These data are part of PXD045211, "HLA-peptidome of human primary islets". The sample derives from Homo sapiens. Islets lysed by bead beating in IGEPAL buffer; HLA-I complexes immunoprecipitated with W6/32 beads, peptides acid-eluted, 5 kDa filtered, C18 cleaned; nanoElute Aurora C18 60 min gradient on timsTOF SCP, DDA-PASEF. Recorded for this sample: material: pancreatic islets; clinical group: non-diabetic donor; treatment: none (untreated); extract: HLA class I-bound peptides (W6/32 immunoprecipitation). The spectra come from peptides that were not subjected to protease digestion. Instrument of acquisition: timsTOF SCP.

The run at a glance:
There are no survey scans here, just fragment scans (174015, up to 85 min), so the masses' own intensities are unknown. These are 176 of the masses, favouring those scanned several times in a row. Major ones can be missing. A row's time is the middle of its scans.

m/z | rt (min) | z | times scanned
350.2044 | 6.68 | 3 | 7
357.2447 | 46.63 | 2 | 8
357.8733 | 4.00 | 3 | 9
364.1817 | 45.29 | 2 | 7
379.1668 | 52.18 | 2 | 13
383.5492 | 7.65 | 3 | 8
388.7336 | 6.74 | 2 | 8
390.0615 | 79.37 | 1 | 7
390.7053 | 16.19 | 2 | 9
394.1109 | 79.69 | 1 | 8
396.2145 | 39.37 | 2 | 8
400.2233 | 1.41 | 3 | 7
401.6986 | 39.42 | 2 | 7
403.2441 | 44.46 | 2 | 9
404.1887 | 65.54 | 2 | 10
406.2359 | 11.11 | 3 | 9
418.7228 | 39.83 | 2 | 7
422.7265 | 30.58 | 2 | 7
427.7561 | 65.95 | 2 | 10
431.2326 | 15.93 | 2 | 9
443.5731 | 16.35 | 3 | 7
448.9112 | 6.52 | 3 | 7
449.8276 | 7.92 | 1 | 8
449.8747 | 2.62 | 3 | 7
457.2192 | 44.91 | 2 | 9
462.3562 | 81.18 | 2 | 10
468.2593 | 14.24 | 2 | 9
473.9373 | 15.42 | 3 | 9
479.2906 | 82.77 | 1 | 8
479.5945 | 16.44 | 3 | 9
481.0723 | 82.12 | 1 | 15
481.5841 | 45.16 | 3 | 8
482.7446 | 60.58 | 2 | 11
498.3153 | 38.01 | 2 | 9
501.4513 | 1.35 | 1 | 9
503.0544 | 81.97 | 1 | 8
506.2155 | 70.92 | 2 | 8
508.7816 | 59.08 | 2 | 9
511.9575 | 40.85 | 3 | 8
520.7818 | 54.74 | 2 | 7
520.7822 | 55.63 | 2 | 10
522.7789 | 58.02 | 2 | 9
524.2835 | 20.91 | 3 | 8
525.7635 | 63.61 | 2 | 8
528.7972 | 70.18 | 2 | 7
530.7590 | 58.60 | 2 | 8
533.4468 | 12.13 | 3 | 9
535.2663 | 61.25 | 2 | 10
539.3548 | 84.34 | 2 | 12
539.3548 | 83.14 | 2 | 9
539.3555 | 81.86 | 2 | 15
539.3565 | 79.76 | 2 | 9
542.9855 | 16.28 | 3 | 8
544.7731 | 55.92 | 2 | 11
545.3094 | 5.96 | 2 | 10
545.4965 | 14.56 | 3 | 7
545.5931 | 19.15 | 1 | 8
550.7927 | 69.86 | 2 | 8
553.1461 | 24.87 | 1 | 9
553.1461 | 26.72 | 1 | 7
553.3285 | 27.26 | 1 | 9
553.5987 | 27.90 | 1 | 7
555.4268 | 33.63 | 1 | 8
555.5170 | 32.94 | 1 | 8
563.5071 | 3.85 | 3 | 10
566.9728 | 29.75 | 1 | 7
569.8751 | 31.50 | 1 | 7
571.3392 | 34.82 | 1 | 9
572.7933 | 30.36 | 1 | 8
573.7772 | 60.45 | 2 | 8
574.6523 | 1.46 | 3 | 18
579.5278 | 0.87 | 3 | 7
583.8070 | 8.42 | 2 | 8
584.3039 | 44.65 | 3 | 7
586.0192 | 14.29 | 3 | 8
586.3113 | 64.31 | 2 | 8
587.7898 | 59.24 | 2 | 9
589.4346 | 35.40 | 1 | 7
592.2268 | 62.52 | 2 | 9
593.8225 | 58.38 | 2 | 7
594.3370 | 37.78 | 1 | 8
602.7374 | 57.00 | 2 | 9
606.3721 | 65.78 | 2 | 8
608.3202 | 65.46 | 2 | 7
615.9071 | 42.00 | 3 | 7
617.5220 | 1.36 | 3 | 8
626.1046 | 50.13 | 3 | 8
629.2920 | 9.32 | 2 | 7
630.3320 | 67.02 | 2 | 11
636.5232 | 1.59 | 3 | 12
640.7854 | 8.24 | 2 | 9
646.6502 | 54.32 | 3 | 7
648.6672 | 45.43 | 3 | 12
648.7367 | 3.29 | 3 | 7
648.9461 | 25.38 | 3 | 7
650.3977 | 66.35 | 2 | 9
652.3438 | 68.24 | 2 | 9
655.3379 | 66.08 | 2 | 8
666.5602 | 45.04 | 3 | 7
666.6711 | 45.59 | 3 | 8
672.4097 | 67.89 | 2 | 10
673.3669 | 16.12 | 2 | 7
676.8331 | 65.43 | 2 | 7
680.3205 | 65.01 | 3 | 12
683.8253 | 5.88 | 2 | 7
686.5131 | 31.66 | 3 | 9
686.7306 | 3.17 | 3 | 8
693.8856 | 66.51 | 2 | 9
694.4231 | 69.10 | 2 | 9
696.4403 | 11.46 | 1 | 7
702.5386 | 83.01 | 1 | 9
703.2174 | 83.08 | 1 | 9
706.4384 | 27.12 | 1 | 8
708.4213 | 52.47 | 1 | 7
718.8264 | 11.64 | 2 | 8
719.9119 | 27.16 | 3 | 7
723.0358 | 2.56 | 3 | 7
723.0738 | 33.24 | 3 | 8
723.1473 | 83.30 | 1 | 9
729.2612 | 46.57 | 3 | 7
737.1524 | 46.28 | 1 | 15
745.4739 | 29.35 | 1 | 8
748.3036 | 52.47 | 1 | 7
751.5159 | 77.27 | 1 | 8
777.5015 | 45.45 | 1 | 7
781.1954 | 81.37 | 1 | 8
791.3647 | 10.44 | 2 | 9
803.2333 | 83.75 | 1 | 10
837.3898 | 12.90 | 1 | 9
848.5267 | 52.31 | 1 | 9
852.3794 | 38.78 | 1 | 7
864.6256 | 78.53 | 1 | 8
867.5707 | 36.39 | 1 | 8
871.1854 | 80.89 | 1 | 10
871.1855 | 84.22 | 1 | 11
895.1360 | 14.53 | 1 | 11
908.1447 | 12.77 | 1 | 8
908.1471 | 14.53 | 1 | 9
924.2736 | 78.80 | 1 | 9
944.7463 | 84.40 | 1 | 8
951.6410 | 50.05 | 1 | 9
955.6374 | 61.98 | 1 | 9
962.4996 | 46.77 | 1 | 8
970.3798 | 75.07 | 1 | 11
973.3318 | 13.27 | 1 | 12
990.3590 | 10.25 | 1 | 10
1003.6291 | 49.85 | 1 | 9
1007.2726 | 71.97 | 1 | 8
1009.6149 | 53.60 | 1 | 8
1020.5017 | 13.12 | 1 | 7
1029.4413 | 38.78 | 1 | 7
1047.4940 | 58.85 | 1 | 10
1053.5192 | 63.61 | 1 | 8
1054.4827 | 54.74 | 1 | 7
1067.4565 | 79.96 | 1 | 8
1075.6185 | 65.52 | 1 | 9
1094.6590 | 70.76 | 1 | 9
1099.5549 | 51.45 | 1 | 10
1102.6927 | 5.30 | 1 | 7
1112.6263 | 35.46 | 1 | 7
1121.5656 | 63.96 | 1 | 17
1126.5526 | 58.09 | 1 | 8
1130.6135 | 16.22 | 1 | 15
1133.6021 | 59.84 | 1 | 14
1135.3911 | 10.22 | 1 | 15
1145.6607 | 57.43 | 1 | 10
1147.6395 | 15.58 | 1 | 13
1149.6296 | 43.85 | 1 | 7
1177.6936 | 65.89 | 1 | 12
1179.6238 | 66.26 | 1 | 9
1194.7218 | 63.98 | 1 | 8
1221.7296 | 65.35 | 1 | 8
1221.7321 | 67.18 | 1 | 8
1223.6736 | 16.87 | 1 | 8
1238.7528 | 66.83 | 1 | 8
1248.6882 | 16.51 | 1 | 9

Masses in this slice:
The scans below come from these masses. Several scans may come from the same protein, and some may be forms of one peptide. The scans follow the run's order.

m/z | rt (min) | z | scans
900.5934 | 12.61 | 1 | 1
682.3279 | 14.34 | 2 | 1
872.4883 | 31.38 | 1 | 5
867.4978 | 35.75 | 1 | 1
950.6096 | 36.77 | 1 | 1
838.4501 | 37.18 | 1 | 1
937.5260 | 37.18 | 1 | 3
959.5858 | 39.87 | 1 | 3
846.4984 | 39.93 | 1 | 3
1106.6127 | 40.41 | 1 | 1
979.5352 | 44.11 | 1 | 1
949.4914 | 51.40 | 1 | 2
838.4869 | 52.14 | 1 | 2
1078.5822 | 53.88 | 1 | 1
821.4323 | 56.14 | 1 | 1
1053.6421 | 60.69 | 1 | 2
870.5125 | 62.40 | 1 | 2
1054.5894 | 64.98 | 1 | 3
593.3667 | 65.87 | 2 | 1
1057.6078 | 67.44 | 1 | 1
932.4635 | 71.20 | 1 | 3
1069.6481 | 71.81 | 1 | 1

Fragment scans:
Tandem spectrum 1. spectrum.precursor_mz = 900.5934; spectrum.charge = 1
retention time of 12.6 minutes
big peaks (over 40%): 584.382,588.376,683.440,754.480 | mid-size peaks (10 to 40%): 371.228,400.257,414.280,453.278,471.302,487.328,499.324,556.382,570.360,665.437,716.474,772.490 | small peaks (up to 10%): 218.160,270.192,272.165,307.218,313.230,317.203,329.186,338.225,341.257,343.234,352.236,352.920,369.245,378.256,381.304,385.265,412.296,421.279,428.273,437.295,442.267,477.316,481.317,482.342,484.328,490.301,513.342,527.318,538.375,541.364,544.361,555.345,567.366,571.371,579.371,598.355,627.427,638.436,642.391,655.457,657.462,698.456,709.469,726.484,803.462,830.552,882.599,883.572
Assigned peaks: 584.382 -> b6 | 588.376 -> y6 | 683.440 -> b7 | 754.480 -> b8 | 471.302 -> b5 | 400.257 -> internal LKTG | 716.474 -> y7 | 570.360 -> y6-H2O | 556.382 -> a6 | 487.328 -> y5 | 414.280 -> b4 | 665.437 -> b7-H2O | 453.278 -> b5-H2O | 371.228 -> internal TGIV | 883.572 -> p-NH3 | 726.484 -> a8 | 655.457 -> a7 | 571.371 -> y6-NH3 | 698.456 -> y7-H2O | 272.165 -> internal TGI | 412.296 -> y4-H2O | 343.234 -> internal LKT | 567.366 -> b6-NH3 | 882.599 -> p-H2O | 313.230 -> b3 | 218.160 -> y2
First choice: ALKTGIVAK - confident
Protein: Telomerase RNA component interacting RNase (TRIR, Q9BQ61)

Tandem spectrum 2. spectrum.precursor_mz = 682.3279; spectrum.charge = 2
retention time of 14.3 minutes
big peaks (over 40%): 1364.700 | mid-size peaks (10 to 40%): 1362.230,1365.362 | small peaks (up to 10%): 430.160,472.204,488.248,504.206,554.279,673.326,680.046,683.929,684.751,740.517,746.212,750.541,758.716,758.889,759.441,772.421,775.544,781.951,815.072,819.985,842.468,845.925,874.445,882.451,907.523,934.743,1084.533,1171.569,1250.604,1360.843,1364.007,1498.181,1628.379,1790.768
Assigned peaks: -
First choice: unidentified

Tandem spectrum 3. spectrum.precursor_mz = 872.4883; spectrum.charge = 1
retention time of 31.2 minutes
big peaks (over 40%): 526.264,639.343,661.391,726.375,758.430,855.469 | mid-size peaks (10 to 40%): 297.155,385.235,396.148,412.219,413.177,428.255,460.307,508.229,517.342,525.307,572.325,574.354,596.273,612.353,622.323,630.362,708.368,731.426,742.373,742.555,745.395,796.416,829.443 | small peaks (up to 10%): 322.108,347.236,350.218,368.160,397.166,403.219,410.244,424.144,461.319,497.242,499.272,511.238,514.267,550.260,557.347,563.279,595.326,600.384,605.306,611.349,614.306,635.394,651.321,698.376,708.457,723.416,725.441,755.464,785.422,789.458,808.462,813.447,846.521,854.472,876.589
Assigned peaks: 639.343 -> b7 | 526.264 -> b6 | 855.469 -> p-NH3 | 758.430 -> y8 | 726.375 -> b8 | 661.391 -> y7 | 574.354 -> y6 | 622.323 -> b7-NH3 | 413.177 -> b5 | 396.148 -> b5-NH3 | 708.368 -> b8-H2O | 460.307 -> y4 | 525.307 -> internal PSGGLI | 412.219 -> internal PSGGL | 517.342 -> y5 | 854.472 -> p-H2O | 698.376 -> a8 | 347.236 -> y3 | 611.349 -> a7 | 557.347 -> y6-NH3
First choice: NPSGGLISK - confident
Protein: Sterol carrier protein 2 (SCP2, P22307)

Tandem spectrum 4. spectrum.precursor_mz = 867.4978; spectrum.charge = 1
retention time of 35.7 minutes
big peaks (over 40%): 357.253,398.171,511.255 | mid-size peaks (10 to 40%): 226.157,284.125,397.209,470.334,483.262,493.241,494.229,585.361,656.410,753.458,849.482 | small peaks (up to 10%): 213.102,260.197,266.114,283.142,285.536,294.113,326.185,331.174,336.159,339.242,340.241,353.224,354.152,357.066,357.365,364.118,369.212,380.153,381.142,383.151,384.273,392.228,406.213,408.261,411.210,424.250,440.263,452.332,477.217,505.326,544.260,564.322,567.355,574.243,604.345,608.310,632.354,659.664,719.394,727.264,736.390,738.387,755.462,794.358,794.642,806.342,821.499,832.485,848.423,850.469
Assigned peaks: 398.171 -> b4 | 511.255 -> b5 | 357.253 -> y3 | 849.482 -> p-H2O | 753.458 -> y7 | 494.229 -> b5-NH3 | 284.125 -> internal PAD | 483.262 -> a5 | 585.361 -> y5 | 470.334 -> y4 | 226.157 -> internal PK | 493.241 -> b5-H2O | 656.410 -> y6 | 397.209 -> internal PADL | 850.469 -> p-NH3 | 608.310 -> b6 | 260.197 -> y2 | 381.142 -> b4-NH3 | 567.355 -> y5-H2O | 339.242 -> y3-H2O | 283.142 -> b3 | 380.153 -> b4-H2O | 452.332 -> y4-H2O
First choice: NPADLPKL - confident
Protein: Elongation factor 2 (EEF2, P13639)

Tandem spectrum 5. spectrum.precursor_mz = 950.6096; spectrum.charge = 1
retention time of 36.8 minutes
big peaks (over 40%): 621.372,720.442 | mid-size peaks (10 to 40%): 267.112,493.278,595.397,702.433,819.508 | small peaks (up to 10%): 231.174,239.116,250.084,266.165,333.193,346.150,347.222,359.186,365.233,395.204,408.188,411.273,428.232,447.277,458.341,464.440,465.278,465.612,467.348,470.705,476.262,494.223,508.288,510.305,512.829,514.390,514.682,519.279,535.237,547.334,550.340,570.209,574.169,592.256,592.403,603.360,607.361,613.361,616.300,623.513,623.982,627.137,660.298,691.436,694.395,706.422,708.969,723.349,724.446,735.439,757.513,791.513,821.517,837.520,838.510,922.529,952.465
Assigned peaks: 621.372 -> b5 | 720.442 -> b6 | 493.278 -> b4 | 819.508 -> b7 | 595.397 -> y5 | 267.112 -> internal EH | 702.433 -> b6-H2O | 458.341 -> y4 | 791.513 -> a7 | 395.204 -> internal EHK | 724.446 -> y6 | 706.422 -> y6-H2O | 465.278 -> a4 | 365.233 -> internal HKV | 603.360 -> b5-H2O | 231.174 -> y2 | 266.165 -> internal HK | 239.116 -> internal EH-CO | 508.288 -> internal LEHK | 837.520 -> y7
First choice: LLEHKVVL - confident
Protein: MAP kinase-activating death domain protein (MADD, Q8WXG6)

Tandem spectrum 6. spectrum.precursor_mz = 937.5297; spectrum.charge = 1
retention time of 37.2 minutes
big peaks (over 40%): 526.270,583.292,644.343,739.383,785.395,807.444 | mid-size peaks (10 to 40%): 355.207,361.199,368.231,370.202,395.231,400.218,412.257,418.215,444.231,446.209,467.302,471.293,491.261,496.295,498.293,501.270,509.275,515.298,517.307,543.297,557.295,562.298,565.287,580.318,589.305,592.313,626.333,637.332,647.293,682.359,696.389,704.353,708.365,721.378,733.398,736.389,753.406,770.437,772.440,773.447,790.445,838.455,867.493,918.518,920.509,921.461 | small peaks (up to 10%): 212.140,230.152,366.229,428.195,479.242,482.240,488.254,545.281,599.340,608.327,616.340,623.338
Assigned peaks: 583.292 -> y5 | 739.383 -> y7 | 526.270 -> y4 | 644.343 -> b7 | 543.297 -> b6 | 682.359 -> y6 | 565.287 -> y5-H2O | 395.231 -> y3 | 626.333 -> b7-H2O | 838.455 -> y8 | 515.298 -> a6 | 418.215 -> internal GMTK | 412.257 -> b5 | 772.440 -> b8 | 721.378 -> y7-H2O
First choice: VVGVGMTKF - confident
Protein: Sterol carrier protein 2 (SCP2, P22307)

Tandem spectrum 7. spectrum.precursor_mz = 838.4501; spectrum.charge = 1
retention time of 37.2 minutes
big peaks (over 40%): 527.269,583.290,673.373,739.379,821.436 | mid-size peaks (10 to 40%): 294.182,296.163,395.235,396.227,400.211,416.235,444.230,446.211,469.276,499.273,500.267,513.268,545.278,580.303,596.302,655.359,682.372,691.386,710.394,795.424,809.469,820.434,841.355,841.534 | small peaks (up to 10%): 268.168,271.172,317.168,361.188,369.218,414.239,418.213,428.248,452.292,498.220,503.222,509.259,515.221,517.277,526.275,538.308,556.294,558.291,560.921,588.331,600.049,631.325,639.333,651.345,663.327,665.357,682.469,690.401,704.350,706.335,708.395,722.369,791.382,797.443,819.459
Compared with scan 6, the neutral mass is about 99.08 Da lighter. The peaks in common include that scan's y3, y4, y5, y6 and y7. Moved by the same mass: that scan's b8 to 673.373 (b7 here).
Assigned peaks: 673.373 -> b7 | 527.269 -> b6-H2O | 821.436 -> p-NH3 | 583.290 -> y5 | 739.379 -> y7 | 545.278 -> b6 | 682.372 -> y6 | 820.434 -> p-H2O | 294.182 -> y2 | 395.235 -> y3 | 655.359 -> b7-H2O | 416.235 -> a5 | 444.230 -> b5 | 509.259 -> y4-NH3 | 526.275 -> y4 | 722.369 -> y7-NH3 | 418.213 -> internal GMTK | 517.277 -> a6 | 665.357 -> y6-NH3 | 361.188 -> internal MTK
First choice: VGVGMTKF - confident
Protein: Sterol carrier protein 2 (SCP2, P22307)

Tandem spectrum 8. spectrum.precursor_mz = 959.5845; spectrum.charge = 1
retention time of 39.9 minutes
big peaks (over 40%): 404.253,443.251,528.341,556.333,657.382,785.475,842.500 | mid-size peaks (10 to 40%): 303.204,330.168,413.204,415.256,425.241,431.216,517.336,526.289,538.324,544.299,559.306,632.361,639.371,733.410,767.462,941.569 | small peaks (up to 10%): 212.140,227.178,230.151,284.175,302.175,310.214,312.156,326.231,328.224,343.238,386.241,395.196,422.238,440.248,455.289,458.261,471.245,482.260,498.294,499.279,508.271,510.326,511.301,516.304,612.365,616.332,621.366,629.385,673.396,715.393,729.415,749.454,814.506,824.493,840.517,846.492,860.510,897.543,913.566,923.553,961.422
Assigned peaks: 443.251 -> b4 | 404.253 -> y4 | 556.333 -> b5 | 785.475 -> b7 | 657.382 -> b6 | 528.341 -> a5 | 842.500 -> b8 | 517.336 -> y5 | 639.371 -> b6-H2O | 733.410 -> y7 | 941.569 -> p-H2O | 330.168 -> internal LTD | 303.204 -> y3 | 632.361 -> y6 | 431.216 -> internal TDIT | 767.462 -> b7-H2O | 425.241 -> b4-H2O | 538.324 -> b5-H2O | 415.256 -> a4 | 824.493 -> b8-H2O | 846.492 -> y8 | 629.385 -> a6 | 343.238 -> internal ITK | 814.506 -> a8 | 328.224 -> b3 | 312.156 -> internal LTD-H2O | 458.261 -> internal DITK | 230.151 -> internal TK | 386.241 -> y4-H2O | 227.178 -> b2 | 212.140 -> internal TK-H2O | 715.393 -> y7-H2O
First choice: ILTDITKGV - confident
Protein: Elongation factor 2 (EEF2, P13639)

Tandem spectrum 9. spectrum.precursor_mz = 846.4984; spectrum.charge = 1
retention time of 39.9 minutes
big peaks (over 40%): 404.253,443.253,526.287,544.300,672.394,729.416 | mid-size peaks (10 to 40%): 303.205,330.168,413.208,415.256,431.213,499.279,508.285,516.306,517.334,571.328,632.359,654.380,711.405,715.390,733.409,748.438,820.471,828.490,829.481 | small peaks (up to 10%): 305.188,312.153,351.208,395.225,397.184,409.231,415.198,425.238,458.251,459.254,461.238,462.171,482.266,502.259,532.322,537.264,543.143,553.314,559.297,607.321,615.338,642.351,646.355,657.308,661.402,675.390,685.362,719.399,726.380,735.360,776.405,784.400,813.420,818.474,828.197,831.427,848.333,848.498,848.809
Against scan 8, this peptide measures about 113.09 Da lighter. Recurring here: scan 8's y3, y4, y5, y6 and y7. Moved by the same mass: scan 8's b4 to 330.168 (b3 here), b5 to 443.253 (b4 here), b6 to 544.300 (b5 here), b7 to 672.394 (b6 here), b8 to 729.416 (b7 here).
Assigned peaks: 672.394 -> b6 | 544.300 -> b5 | 729.416 -> b7 | 404.253 -> y4 | 443.253 -> b4 | 526.287 -> b5-H2O | 828.490 -> p-H2O | 517.334 -> y5 | 415.256 -> a4 | 303.205 -> y3 | 330.168 -> b3 | 632.359 -> y6 | 516.306 -> a5 | 733.409 -> y7 | 715.390 -> y7-H2O | 829.481 -> p-NH3 | 431.213 -> internal TDIT | 711.405 -> b7-H2O | 654.380 -> b6-H2O | 615.338 -> y6-NH3 | 425.238 -> b4-H2O
First choice: LTDITKGV - confident
Protein: Elongation factor 2 (EEF2, P13639)

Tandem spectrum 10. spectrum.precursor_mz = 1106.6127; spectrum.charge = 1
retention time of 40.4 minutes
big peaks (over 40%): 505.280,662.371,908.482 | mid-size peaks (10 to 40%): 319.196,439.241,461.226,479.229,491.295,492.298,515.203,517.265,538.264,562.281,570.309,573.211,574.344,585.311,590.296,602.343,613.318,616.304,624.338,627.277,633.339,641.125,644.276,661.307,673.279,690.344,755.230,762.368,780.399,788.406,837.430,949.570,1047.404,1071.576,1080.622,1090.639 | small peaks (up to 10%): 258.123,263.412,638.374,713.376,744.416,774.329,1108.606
Assigned peaks: 505.280 -> y4 | 908.482 -> y8 | 633.339 -> y5 | 788.406 -> b7 | 585.311 -> b6-NH3 | 319.196 -> y3 | 780.399 -> y6 | 574.344 -> a6 | 762.368 -> y6-H2O | 616.304 -> y5-NH3 | 602.343 -> b6 | 837.430 -> y7
First choice: VVAGFQWATK - confident
Protein: Elongation factor 2 (EEF2, P13639)

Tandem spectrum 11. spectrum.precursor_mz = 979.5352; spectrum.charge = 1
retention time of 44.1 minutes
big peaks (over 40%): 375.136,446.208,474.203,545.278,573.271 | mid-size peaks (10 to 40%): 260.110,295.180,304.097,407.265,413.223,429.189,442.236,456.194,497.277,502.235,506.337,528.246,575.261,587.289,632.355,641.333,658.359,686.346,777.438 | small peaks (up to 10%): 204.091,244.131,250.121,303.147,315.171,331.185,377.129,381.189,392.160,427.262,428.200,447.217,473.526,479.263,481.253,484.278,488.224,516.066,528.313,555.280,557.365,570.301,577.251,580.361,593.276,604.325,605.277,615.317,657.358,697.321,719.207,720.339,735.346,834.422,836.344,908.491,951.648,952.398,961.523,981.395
Assigned peaks: 474.203 -> b5 | 573.271 -> b6 | 375.136 -> b4 | 446.208 -> a5 | 545.278 -> a6 | 686.346 -> b7 | 506.337 -> y4 | 304.097 -> internal MGD | 658.359 -> a7 | 407.265 -> y3 | 777.438 -> y7 | 260.110 -> b3 | 456.194 -> b5-H2O | 908.491 -> y8 | 427.262 -> internal DVVI | 961.523 -> p-H2O | 447.217 -> a5 13C
First choice: AMGDVVIFK - confident
Protein: Protein TASOR (TASOR, Q9UK61)

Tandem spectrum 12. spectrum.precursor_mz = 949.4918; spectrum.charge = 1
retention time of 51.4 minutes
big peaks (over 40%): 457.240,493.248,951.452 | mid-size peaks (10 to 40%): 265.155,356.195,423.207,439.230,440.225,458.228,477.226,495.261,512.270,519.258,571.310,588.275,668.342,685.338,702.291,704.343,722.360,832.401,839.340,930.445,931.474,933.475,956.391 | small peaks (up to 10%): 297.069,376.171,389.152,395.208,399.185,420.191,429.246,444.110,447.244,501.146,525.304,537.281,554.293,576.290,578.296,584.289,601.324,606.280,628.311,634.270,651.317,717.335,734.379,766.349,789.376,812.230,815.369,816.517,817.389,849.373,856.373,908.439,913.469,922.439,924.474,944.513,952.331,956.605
Assigned peaks: 493.248 -> y4 | 457.240 -> b5 | 931.474 -> p-H2O | 439.230 -> b5-H2O | 722.360 -> y7 | 356.195 -> b4 | 704.343 -> y7-H2O | 685.338 -> b7 | 832.401 -> b8 | 265.155 -> y2 | 429.246 -> a5 | 815.369 -> b8-NH3 | 651.317 -> y6 | 554.293 -> b6 | 576.290 -> y5-H2O | 376.171 -> internal PMF
First choice: QVAGTPMFV - confident
Protein: Elongation factor 2 (EEF2, P13639)

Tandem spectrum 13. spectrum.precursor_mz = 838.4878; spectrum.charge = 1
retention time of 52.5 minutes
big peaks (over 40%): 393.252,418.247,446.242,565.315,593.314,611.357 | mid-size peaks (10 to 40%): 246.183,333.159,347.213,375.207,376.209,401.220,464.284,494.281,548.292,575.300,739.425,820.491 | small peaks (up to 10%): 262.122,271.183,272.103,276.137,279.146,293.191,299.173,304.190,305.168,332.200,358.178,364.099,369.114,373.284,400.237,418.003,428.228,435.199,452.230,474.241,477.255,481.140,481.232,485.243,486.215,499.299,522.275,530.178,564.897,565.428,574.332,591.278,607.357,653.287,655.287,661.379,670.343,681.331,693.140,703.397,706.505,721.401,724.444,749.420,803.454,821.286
Assigned peaks: 446.242 -> b5 | 593.314 -> b6 | 418.247 -> a5 | 393.252 -> y3 | 611.357 -> y5 | 565.315 -> a6 | 820.491 -> p-H2O | 494.281 -> internal FAFK | 464.284 -> y4 | 347.213 -> a4 | 246.183 -> y2 | 575.300 -> b6-H2O | 375.207 -> b4 | 703.397 -> b7-H2O | 724.444 -> y6 | 721.401 -> b7 | 428.228 -> b5-H2O | 332.200 -> internal IFA
First choice: GGIFAFKV - confident
Protein: Sterol carrier protein 2 (SCP2, P22307)

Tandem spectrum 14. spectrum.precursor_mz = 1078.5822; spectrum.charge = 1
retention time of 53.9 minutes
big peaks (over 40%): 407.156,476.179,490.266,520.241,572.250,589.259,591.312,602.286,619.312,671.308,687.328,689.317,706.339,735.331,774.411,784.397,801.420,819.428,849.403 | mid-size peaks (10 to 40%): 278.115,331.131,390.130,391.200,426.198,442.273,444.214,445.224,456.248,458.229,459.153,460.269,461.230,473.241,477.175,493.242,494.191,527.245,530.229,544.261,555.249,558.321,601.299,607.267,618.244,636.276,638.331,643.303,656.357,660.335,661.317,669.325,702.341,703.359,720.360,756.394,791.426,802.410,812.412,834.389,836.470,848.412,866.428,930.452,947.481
Assigned peaks: 706.339 -> b6 | 801.420 -> b7-H2O | 619.312 -> b5 | 689.317 -> b6-NH3 | 490.266 -> b4 | 849.403 -> y7-NH3 | 520.241 -> internal LYNE | 407.156 -> internal YNE | 591.312 -> a5 | 602.286 -> b5-NH3 | 819.428 -> b7 | 703.359 -> y6 | 458.229 -> internal ESLQ | 460.269 -> y4 | 802.410 -> b7-NH3 | 866.428 -> y7 | 444.214 -> internal NESL | 947.481 -> b8 | 494.191 -> internal YNES | 391.200 -> internal LYN | 601.299 -> b5-H2O | 848.412 -> y7-H2O | 791.426 -> a7 | 445.224 -> internal NESL 13C | 473.241 -> b4-NH3 | 442.273 -> y4-H2O | 930.452 -> b8-NH3
First choice: VLYNESLQL - confident
Protein: E3 ubiquitin-protein ligase BRE1A (RNF20, Q5VTR2)

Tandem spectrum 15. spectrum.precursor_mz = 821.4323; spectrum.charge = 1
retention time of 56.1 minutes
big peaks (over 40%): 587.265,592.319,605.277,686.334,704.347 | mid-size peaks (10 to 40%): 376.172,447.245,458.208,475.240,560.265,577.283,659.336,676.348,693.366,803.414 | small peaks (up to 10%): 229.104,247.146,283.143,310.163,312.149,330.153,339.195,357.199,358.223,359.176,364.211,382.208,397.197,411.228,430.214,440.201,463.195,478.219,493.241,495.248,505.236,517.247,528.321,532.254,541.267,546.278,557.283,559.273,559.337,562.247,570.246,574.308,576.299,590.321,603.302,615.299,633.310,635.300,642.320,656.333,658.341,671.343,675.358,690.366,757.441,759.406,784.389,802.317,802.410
Assigned peaks: 592.319 -> y5 | 704.347 -> b7 | 605.277 -> b6 | 686.334 -> b7-H2O | 587.265 -> b6-H2O | 803.414 -> p-H2O | 376.172 -> internal PMF | 475.240 -> internal PMFV | 458.208 -> b5 | 577.283 -> a6 | 693.366 -> y6 | 676.348 -> a7 | 440.201 -> b5-H2O | 675.358 -> y6-H2O | 430.214 -> a5 | 229.104 -> internal PM | 247.146 -> internal FV | 330.153 -> internal TPM
First choice: AGTPMFVV - confident
Protein: Elongation factor 2 (EEF2, P13639)

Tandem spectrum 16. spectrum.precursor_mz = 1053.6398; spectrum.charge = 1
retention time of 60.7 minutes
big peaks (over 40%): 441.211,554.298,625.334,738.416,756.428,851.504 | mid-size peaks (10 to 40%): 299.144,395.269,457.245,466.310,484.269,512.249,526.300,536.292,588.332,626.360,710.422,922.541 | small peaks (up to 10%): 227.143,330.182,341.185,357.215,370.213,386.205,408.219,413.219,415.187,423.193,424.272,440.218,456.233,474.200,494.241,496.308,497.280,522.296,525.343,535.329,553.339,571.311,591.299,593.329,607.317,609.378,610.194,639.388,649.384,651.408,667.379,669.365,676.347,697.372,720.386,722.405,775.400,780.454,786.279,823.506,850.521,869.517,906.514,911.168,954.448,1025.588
Assigned peaks: 756.428 -> y8 | 738.416 -> b8 | 554.298 -> internal PASGQI | 441.211 -> internal PASGQ | 851.504 -> b9 | 466.310 -> b5 | 395.269 -> b4 | 588.332 -> y6 | 922.541 -> b10 | 710.422 -> a8 | 525.343 -> a6 | 869.517 -> y9 | 823.506 -> a9 | 535.329 -> b6-H2O | 571.311 -> y6-NH3 | 386.205 -> internal SGQI | 370.213 -> internal GQIA | 553.339 -> b6
First choice: ALLPASGQIAL - confident
Protein: Exosome complex component RRP41 (EXOSC4, Q9NPD3)

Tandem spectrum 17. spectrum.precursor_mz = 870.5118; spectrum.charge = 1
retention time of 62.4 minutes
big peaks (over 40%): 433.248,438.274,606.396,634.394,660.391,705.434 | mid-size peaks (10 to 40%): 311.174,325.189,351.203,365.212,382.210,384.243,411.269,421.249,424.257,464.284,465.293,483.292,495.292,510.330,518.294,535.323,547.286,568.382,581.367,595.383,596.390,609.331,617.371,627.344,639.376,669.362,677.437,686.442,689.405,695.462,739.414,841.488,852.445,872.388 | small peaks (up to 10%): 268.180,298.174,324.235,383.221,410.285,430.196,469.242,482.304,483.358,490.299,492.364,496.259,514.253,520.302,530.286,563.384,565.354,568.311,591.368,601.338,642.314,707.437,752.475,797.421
Assigned peaks: 634.394 -> b6 | 438.274 -> b4 | 433.248 -> y4 | 705.434 -> b7 | 606.396 -> a6 | 660.391 -> y6 | 535.323 -> b5 | 547.286 -> y5 | 677.437 -> a7 | 311.174 -> internal NPV | 424.257 -> internal INPV | 518.294 -> b5-NH3 | 617.371 -> b6-NH3 | 382.210 -> internal NPVA | 325.189 -> internal INP | 421.249 -> b4-NH3 | 410.285 -> a4 | 324.235 -> b3
First choice: PLINPVAF - confident
Protein: Ankyrin repeat and BTB/POZ domain-containing protein 1 (ABTB1, Q969K4)

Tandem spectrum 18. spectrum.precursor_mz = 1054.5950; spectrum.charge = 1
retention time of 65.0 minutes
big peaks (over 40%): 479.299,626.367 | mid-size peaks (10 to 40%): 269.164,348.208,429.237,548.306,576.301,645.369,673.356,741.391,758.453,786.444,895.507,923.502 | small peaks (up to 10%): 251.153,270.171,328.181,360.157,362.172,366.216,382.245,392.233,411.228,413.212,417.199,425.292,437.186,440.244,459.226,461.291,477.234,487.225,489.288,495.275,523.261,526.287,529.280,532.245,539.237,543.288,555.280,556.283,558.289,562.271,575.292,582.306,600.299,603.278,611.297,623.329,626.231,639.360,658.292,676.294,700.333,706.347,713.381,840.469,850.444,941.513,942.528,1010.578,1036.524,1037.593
Assigned peaks: 479.299 -> y4 | 626.367 -> y5 | 923.502 -> b8 | 741.391 -> y6 | 673.356 -> b6 | 576.301 -> b5 | 269.164 -> y2 | 895.507 -> a8 | 645.369 -> a6 | 786.444 -> b7 | 348.208 -> internal PLH | 758.453 -> a7 | 429.237 -> b4 | 548.306 -> a5 | 840.469 -> y7 | 558.289 -> b5-H2O | 382.245 -> y3 | 495.275 -> internal FPLH | 360.157 -> internal DFP | 411.228 -> b4-H2O | 461.291 -> y4-H2O | 251.153 -> y2-H2O | 459.226 -> internal VDFP | 362.172 -> internal VDF | 270.171 -> y2 13C
First choice: TLVDFPLHL - confident
Protein: MAP kinase-activating death domain protein (MADD, Q8WXG6)

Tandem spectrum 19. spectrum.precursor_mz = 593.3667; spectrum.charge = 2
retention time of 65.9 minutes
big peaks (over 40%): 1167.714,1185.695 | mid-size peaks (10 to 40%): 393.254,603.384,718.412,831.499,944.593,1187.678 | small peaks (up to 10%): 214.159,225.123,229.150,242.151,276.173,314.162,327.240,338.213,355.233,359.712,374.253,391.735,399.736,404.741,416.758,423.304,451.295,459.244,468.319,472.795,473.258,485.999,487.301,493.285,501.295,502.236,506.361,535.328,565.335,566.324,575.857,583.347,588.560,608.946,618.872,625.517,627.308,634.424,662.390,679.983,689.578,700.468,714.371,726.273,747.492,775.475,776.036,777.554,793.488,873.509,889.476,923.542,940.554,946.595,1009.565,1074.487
Assigned peaks: 718.412 -> y6 | 603.384 -> y5 | 831.499 -> y7 | 944.593 -> y8 | 393.254 -> y3 | 565.335 -> b5-H2O | 338.213 -> b3-NH3 | 355.233 -> b3 | 793.488 -> b7 | 583.347 -> b5 | 566.324 -> b5-NH3 | 940.554 -> b8 | 451.295 -> b4-NH3 | 242.151 -> b2 | 327.240 -> a3 | 472.795 -> y8++ | 225.123 -> b2-NH3 | 775.475 -> b7-H2O | 214.159 -> a2 | 359.712 -> y6++ | 468.319 -> b4 | 662.390 -> b6-H2O
First choice: QLILDPIFKV - confident
Protein: Elongation factor 2 (EEF2, P13639)

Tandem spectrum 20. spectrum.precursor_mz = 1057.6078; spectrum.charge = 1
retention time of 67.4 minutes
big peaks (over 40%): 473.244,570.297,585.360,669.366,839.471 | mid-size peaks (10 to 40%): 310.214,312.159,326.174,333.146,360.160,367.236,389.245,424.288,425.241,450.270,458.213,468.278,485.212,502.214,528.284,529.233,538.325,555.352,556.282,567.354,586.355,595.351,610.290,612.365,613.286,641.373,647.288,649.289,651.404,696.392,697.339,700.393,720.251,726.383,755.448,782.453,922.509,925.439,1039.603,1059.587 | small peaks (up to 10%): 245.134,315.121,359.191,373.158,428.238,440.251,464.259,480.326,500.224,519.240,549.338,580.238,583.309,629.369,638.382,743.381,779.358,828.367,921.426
Assigned peaks: 585.360 -> y6 | 669.366 -> b6 | 473.244 -> b4 | 570.297 -> b5 | 839.471 -> b8 | 312.159 -> internal DPV | 425.241 -> internal IDPV | 641.373 -> a6 | 782.453 -> b7 | 586.355 -> y6 13C | 567.354 -> y6-H2O | 700.393 -> y7 | 1039.603 -> p-H2O | 310.214 -> internal PVL | 360.160 -> internal MID | 367.236 -> internal PVLG | 389.245 -> y4 | 468.278 -> internal PVLGT | 922.509 -> b9-H2O | 326.174 -> internal IDP | 245.134 -> b2
First choice: IMIDPVLGTV - confident
Protein: Elongation factor 2 (EEF2, P13639)

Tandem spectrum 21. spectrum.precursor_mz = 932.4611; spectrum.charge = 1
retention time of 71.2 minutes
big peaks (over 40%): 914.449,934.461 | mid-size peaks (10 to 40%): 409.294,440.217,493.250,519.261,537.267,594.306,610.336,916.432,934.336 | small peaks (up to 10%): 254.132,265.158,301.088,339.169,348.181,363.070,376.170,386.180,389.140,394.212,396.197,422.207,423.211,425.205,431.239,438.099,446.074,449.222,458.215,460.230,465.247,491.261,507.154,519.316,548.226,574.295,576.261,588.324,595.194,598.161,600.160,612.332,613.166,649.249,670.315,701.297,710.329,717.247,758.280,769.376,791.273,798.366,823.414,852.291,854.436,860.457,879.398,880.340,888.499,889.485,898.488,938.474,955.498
Against scan 12, this peptide measures about 17.03 Da lighter. Shared peaks include scan 12's y2 and y4. Shifted by that mass: scan 12's b4 to 339.169, b5 to 440.217, b6 to 537.267.
Assigned peaks: 914.449 -> p-H2O | 493.250 -> y4 | 440.217 -> b5 | 594.306 -> y5 | 519.261 -> b6-H2O | 537.267 -> b6 | 376.170 -> internal PMF | 798.366 -> b8-NH3 | 422.207 -> b5-H2O | 265.158 -> y2 | 339.169 -> b4 | 396.197 -> y3
First choice: [Gln->pyro-Glu]-QVAGTPMFV - confident
Protein: Elongation factor 2 (EEF2, P13639)

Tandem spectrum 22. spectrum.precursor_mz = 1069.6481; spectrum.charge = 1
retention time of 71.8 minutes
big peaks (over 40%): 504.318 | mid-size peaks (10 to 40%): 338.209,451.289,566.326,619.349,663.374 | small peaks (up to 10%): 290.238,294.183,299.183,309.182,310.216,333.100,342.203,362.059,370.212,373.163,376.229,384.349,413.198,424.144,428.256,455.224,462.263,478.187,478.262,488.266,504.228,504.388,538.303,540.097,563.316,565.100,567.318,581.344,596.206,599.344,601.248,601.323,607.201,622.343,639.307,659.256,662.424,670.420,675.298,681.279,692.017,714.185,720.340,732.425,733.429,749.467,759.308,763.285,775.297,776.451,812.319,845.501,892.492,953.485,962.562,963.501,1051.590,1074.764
Assigned peaks: 504.318 -> y4 | 451.289 -> b4 | 566.326 -> b5 | 619.349 -> y5 | 663.374 -> b6 | 338.209 -> b3 | 294.183 -> y2 | 776.451 -> b7 | 1051.590 -> p-H2O | 601.323 -> y5-H2O | 342.203 -> internal ILD | 845.501 -> y7 | 310.216 -> a3 | 732.425 -> y6
First choice: [Gln->pyro-Glu]-QLILDPIFK - confident
Protein: Elongation factor 2 (EEF2, P13639)

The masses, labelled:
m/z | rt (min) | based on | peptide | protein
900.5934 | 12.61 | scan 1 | ALKTGIVAK | TRIR
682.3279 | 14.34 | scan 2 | unlabelled | -
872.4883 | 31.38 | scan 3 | NPSGGLISK | SCP2
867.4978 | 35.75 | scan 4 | NPADLPKL | EEF2
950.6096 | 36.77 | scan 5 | LLEHKVVL | MADD
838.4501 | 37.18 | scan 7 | VGVGMTKF | SCP2
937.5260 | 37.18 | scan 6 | VVGVGMTKF | SCP2
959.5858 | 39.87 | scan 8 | ILTDITKGV | EEF2
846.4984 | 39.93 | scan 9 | LTDITKGV | EEF2
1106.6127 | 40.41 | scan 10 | VVAGFQWATK | EEF2
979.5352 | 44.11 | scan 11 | AMGDVVIFK | TASOR
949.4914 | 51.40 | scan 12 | QVAGTPMFV | EEF2
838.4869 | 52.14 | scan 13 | GGIFAFKV | SCP2
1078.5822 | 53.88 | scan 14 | VLYNESLQL | RNF20
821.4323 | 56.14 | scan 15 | AGTPMFVV | EEF2
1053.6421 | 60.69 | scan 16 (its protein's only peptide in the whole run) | ALLPASGQIAL | EXOSC4 (rests on one peptide)
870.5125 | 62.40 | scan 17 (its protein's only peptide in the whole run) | PLINPVAF | ABTB1 (rests on one peptide)
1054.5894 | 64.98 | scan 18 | TLVDFPLHL | MADD
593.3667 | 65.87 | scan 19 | QLILDPIFKV | EEF2
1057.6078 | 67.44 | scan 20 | IMIDPVLGTV | EEF2
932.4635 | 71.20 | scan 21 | [Gln->pyro-Glu]-QVAGTPMFV | EEF2
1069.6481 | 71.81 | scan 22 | [Gln->pyro-Glu]-QLILDPIFK | EEF2

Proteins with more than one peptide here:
- Scans 3, 6, 7 and 13: 4 peptides of Sterol carrier protein 2 (SCP2, P22307). These scans cover residues 16-24, 345-353 and 456-463 of its 547 residues.
- Scans 4, 8, 9, 10, 12, 15, 19, 20, 21 and 22: 9 peptides of Elongation factor 2 (EEF2, P13639). These scans cover residues 203-212, 291-300, 513-520, 661-669, 679-688 and 775-784 of its 858 residues.
- Scans 5 and 18: 2 peptides of MAP kinase-activating death domain protein (MADD, Q8WXG6). These scans cover residues 291-299 and 317-324 of its 1647 residues.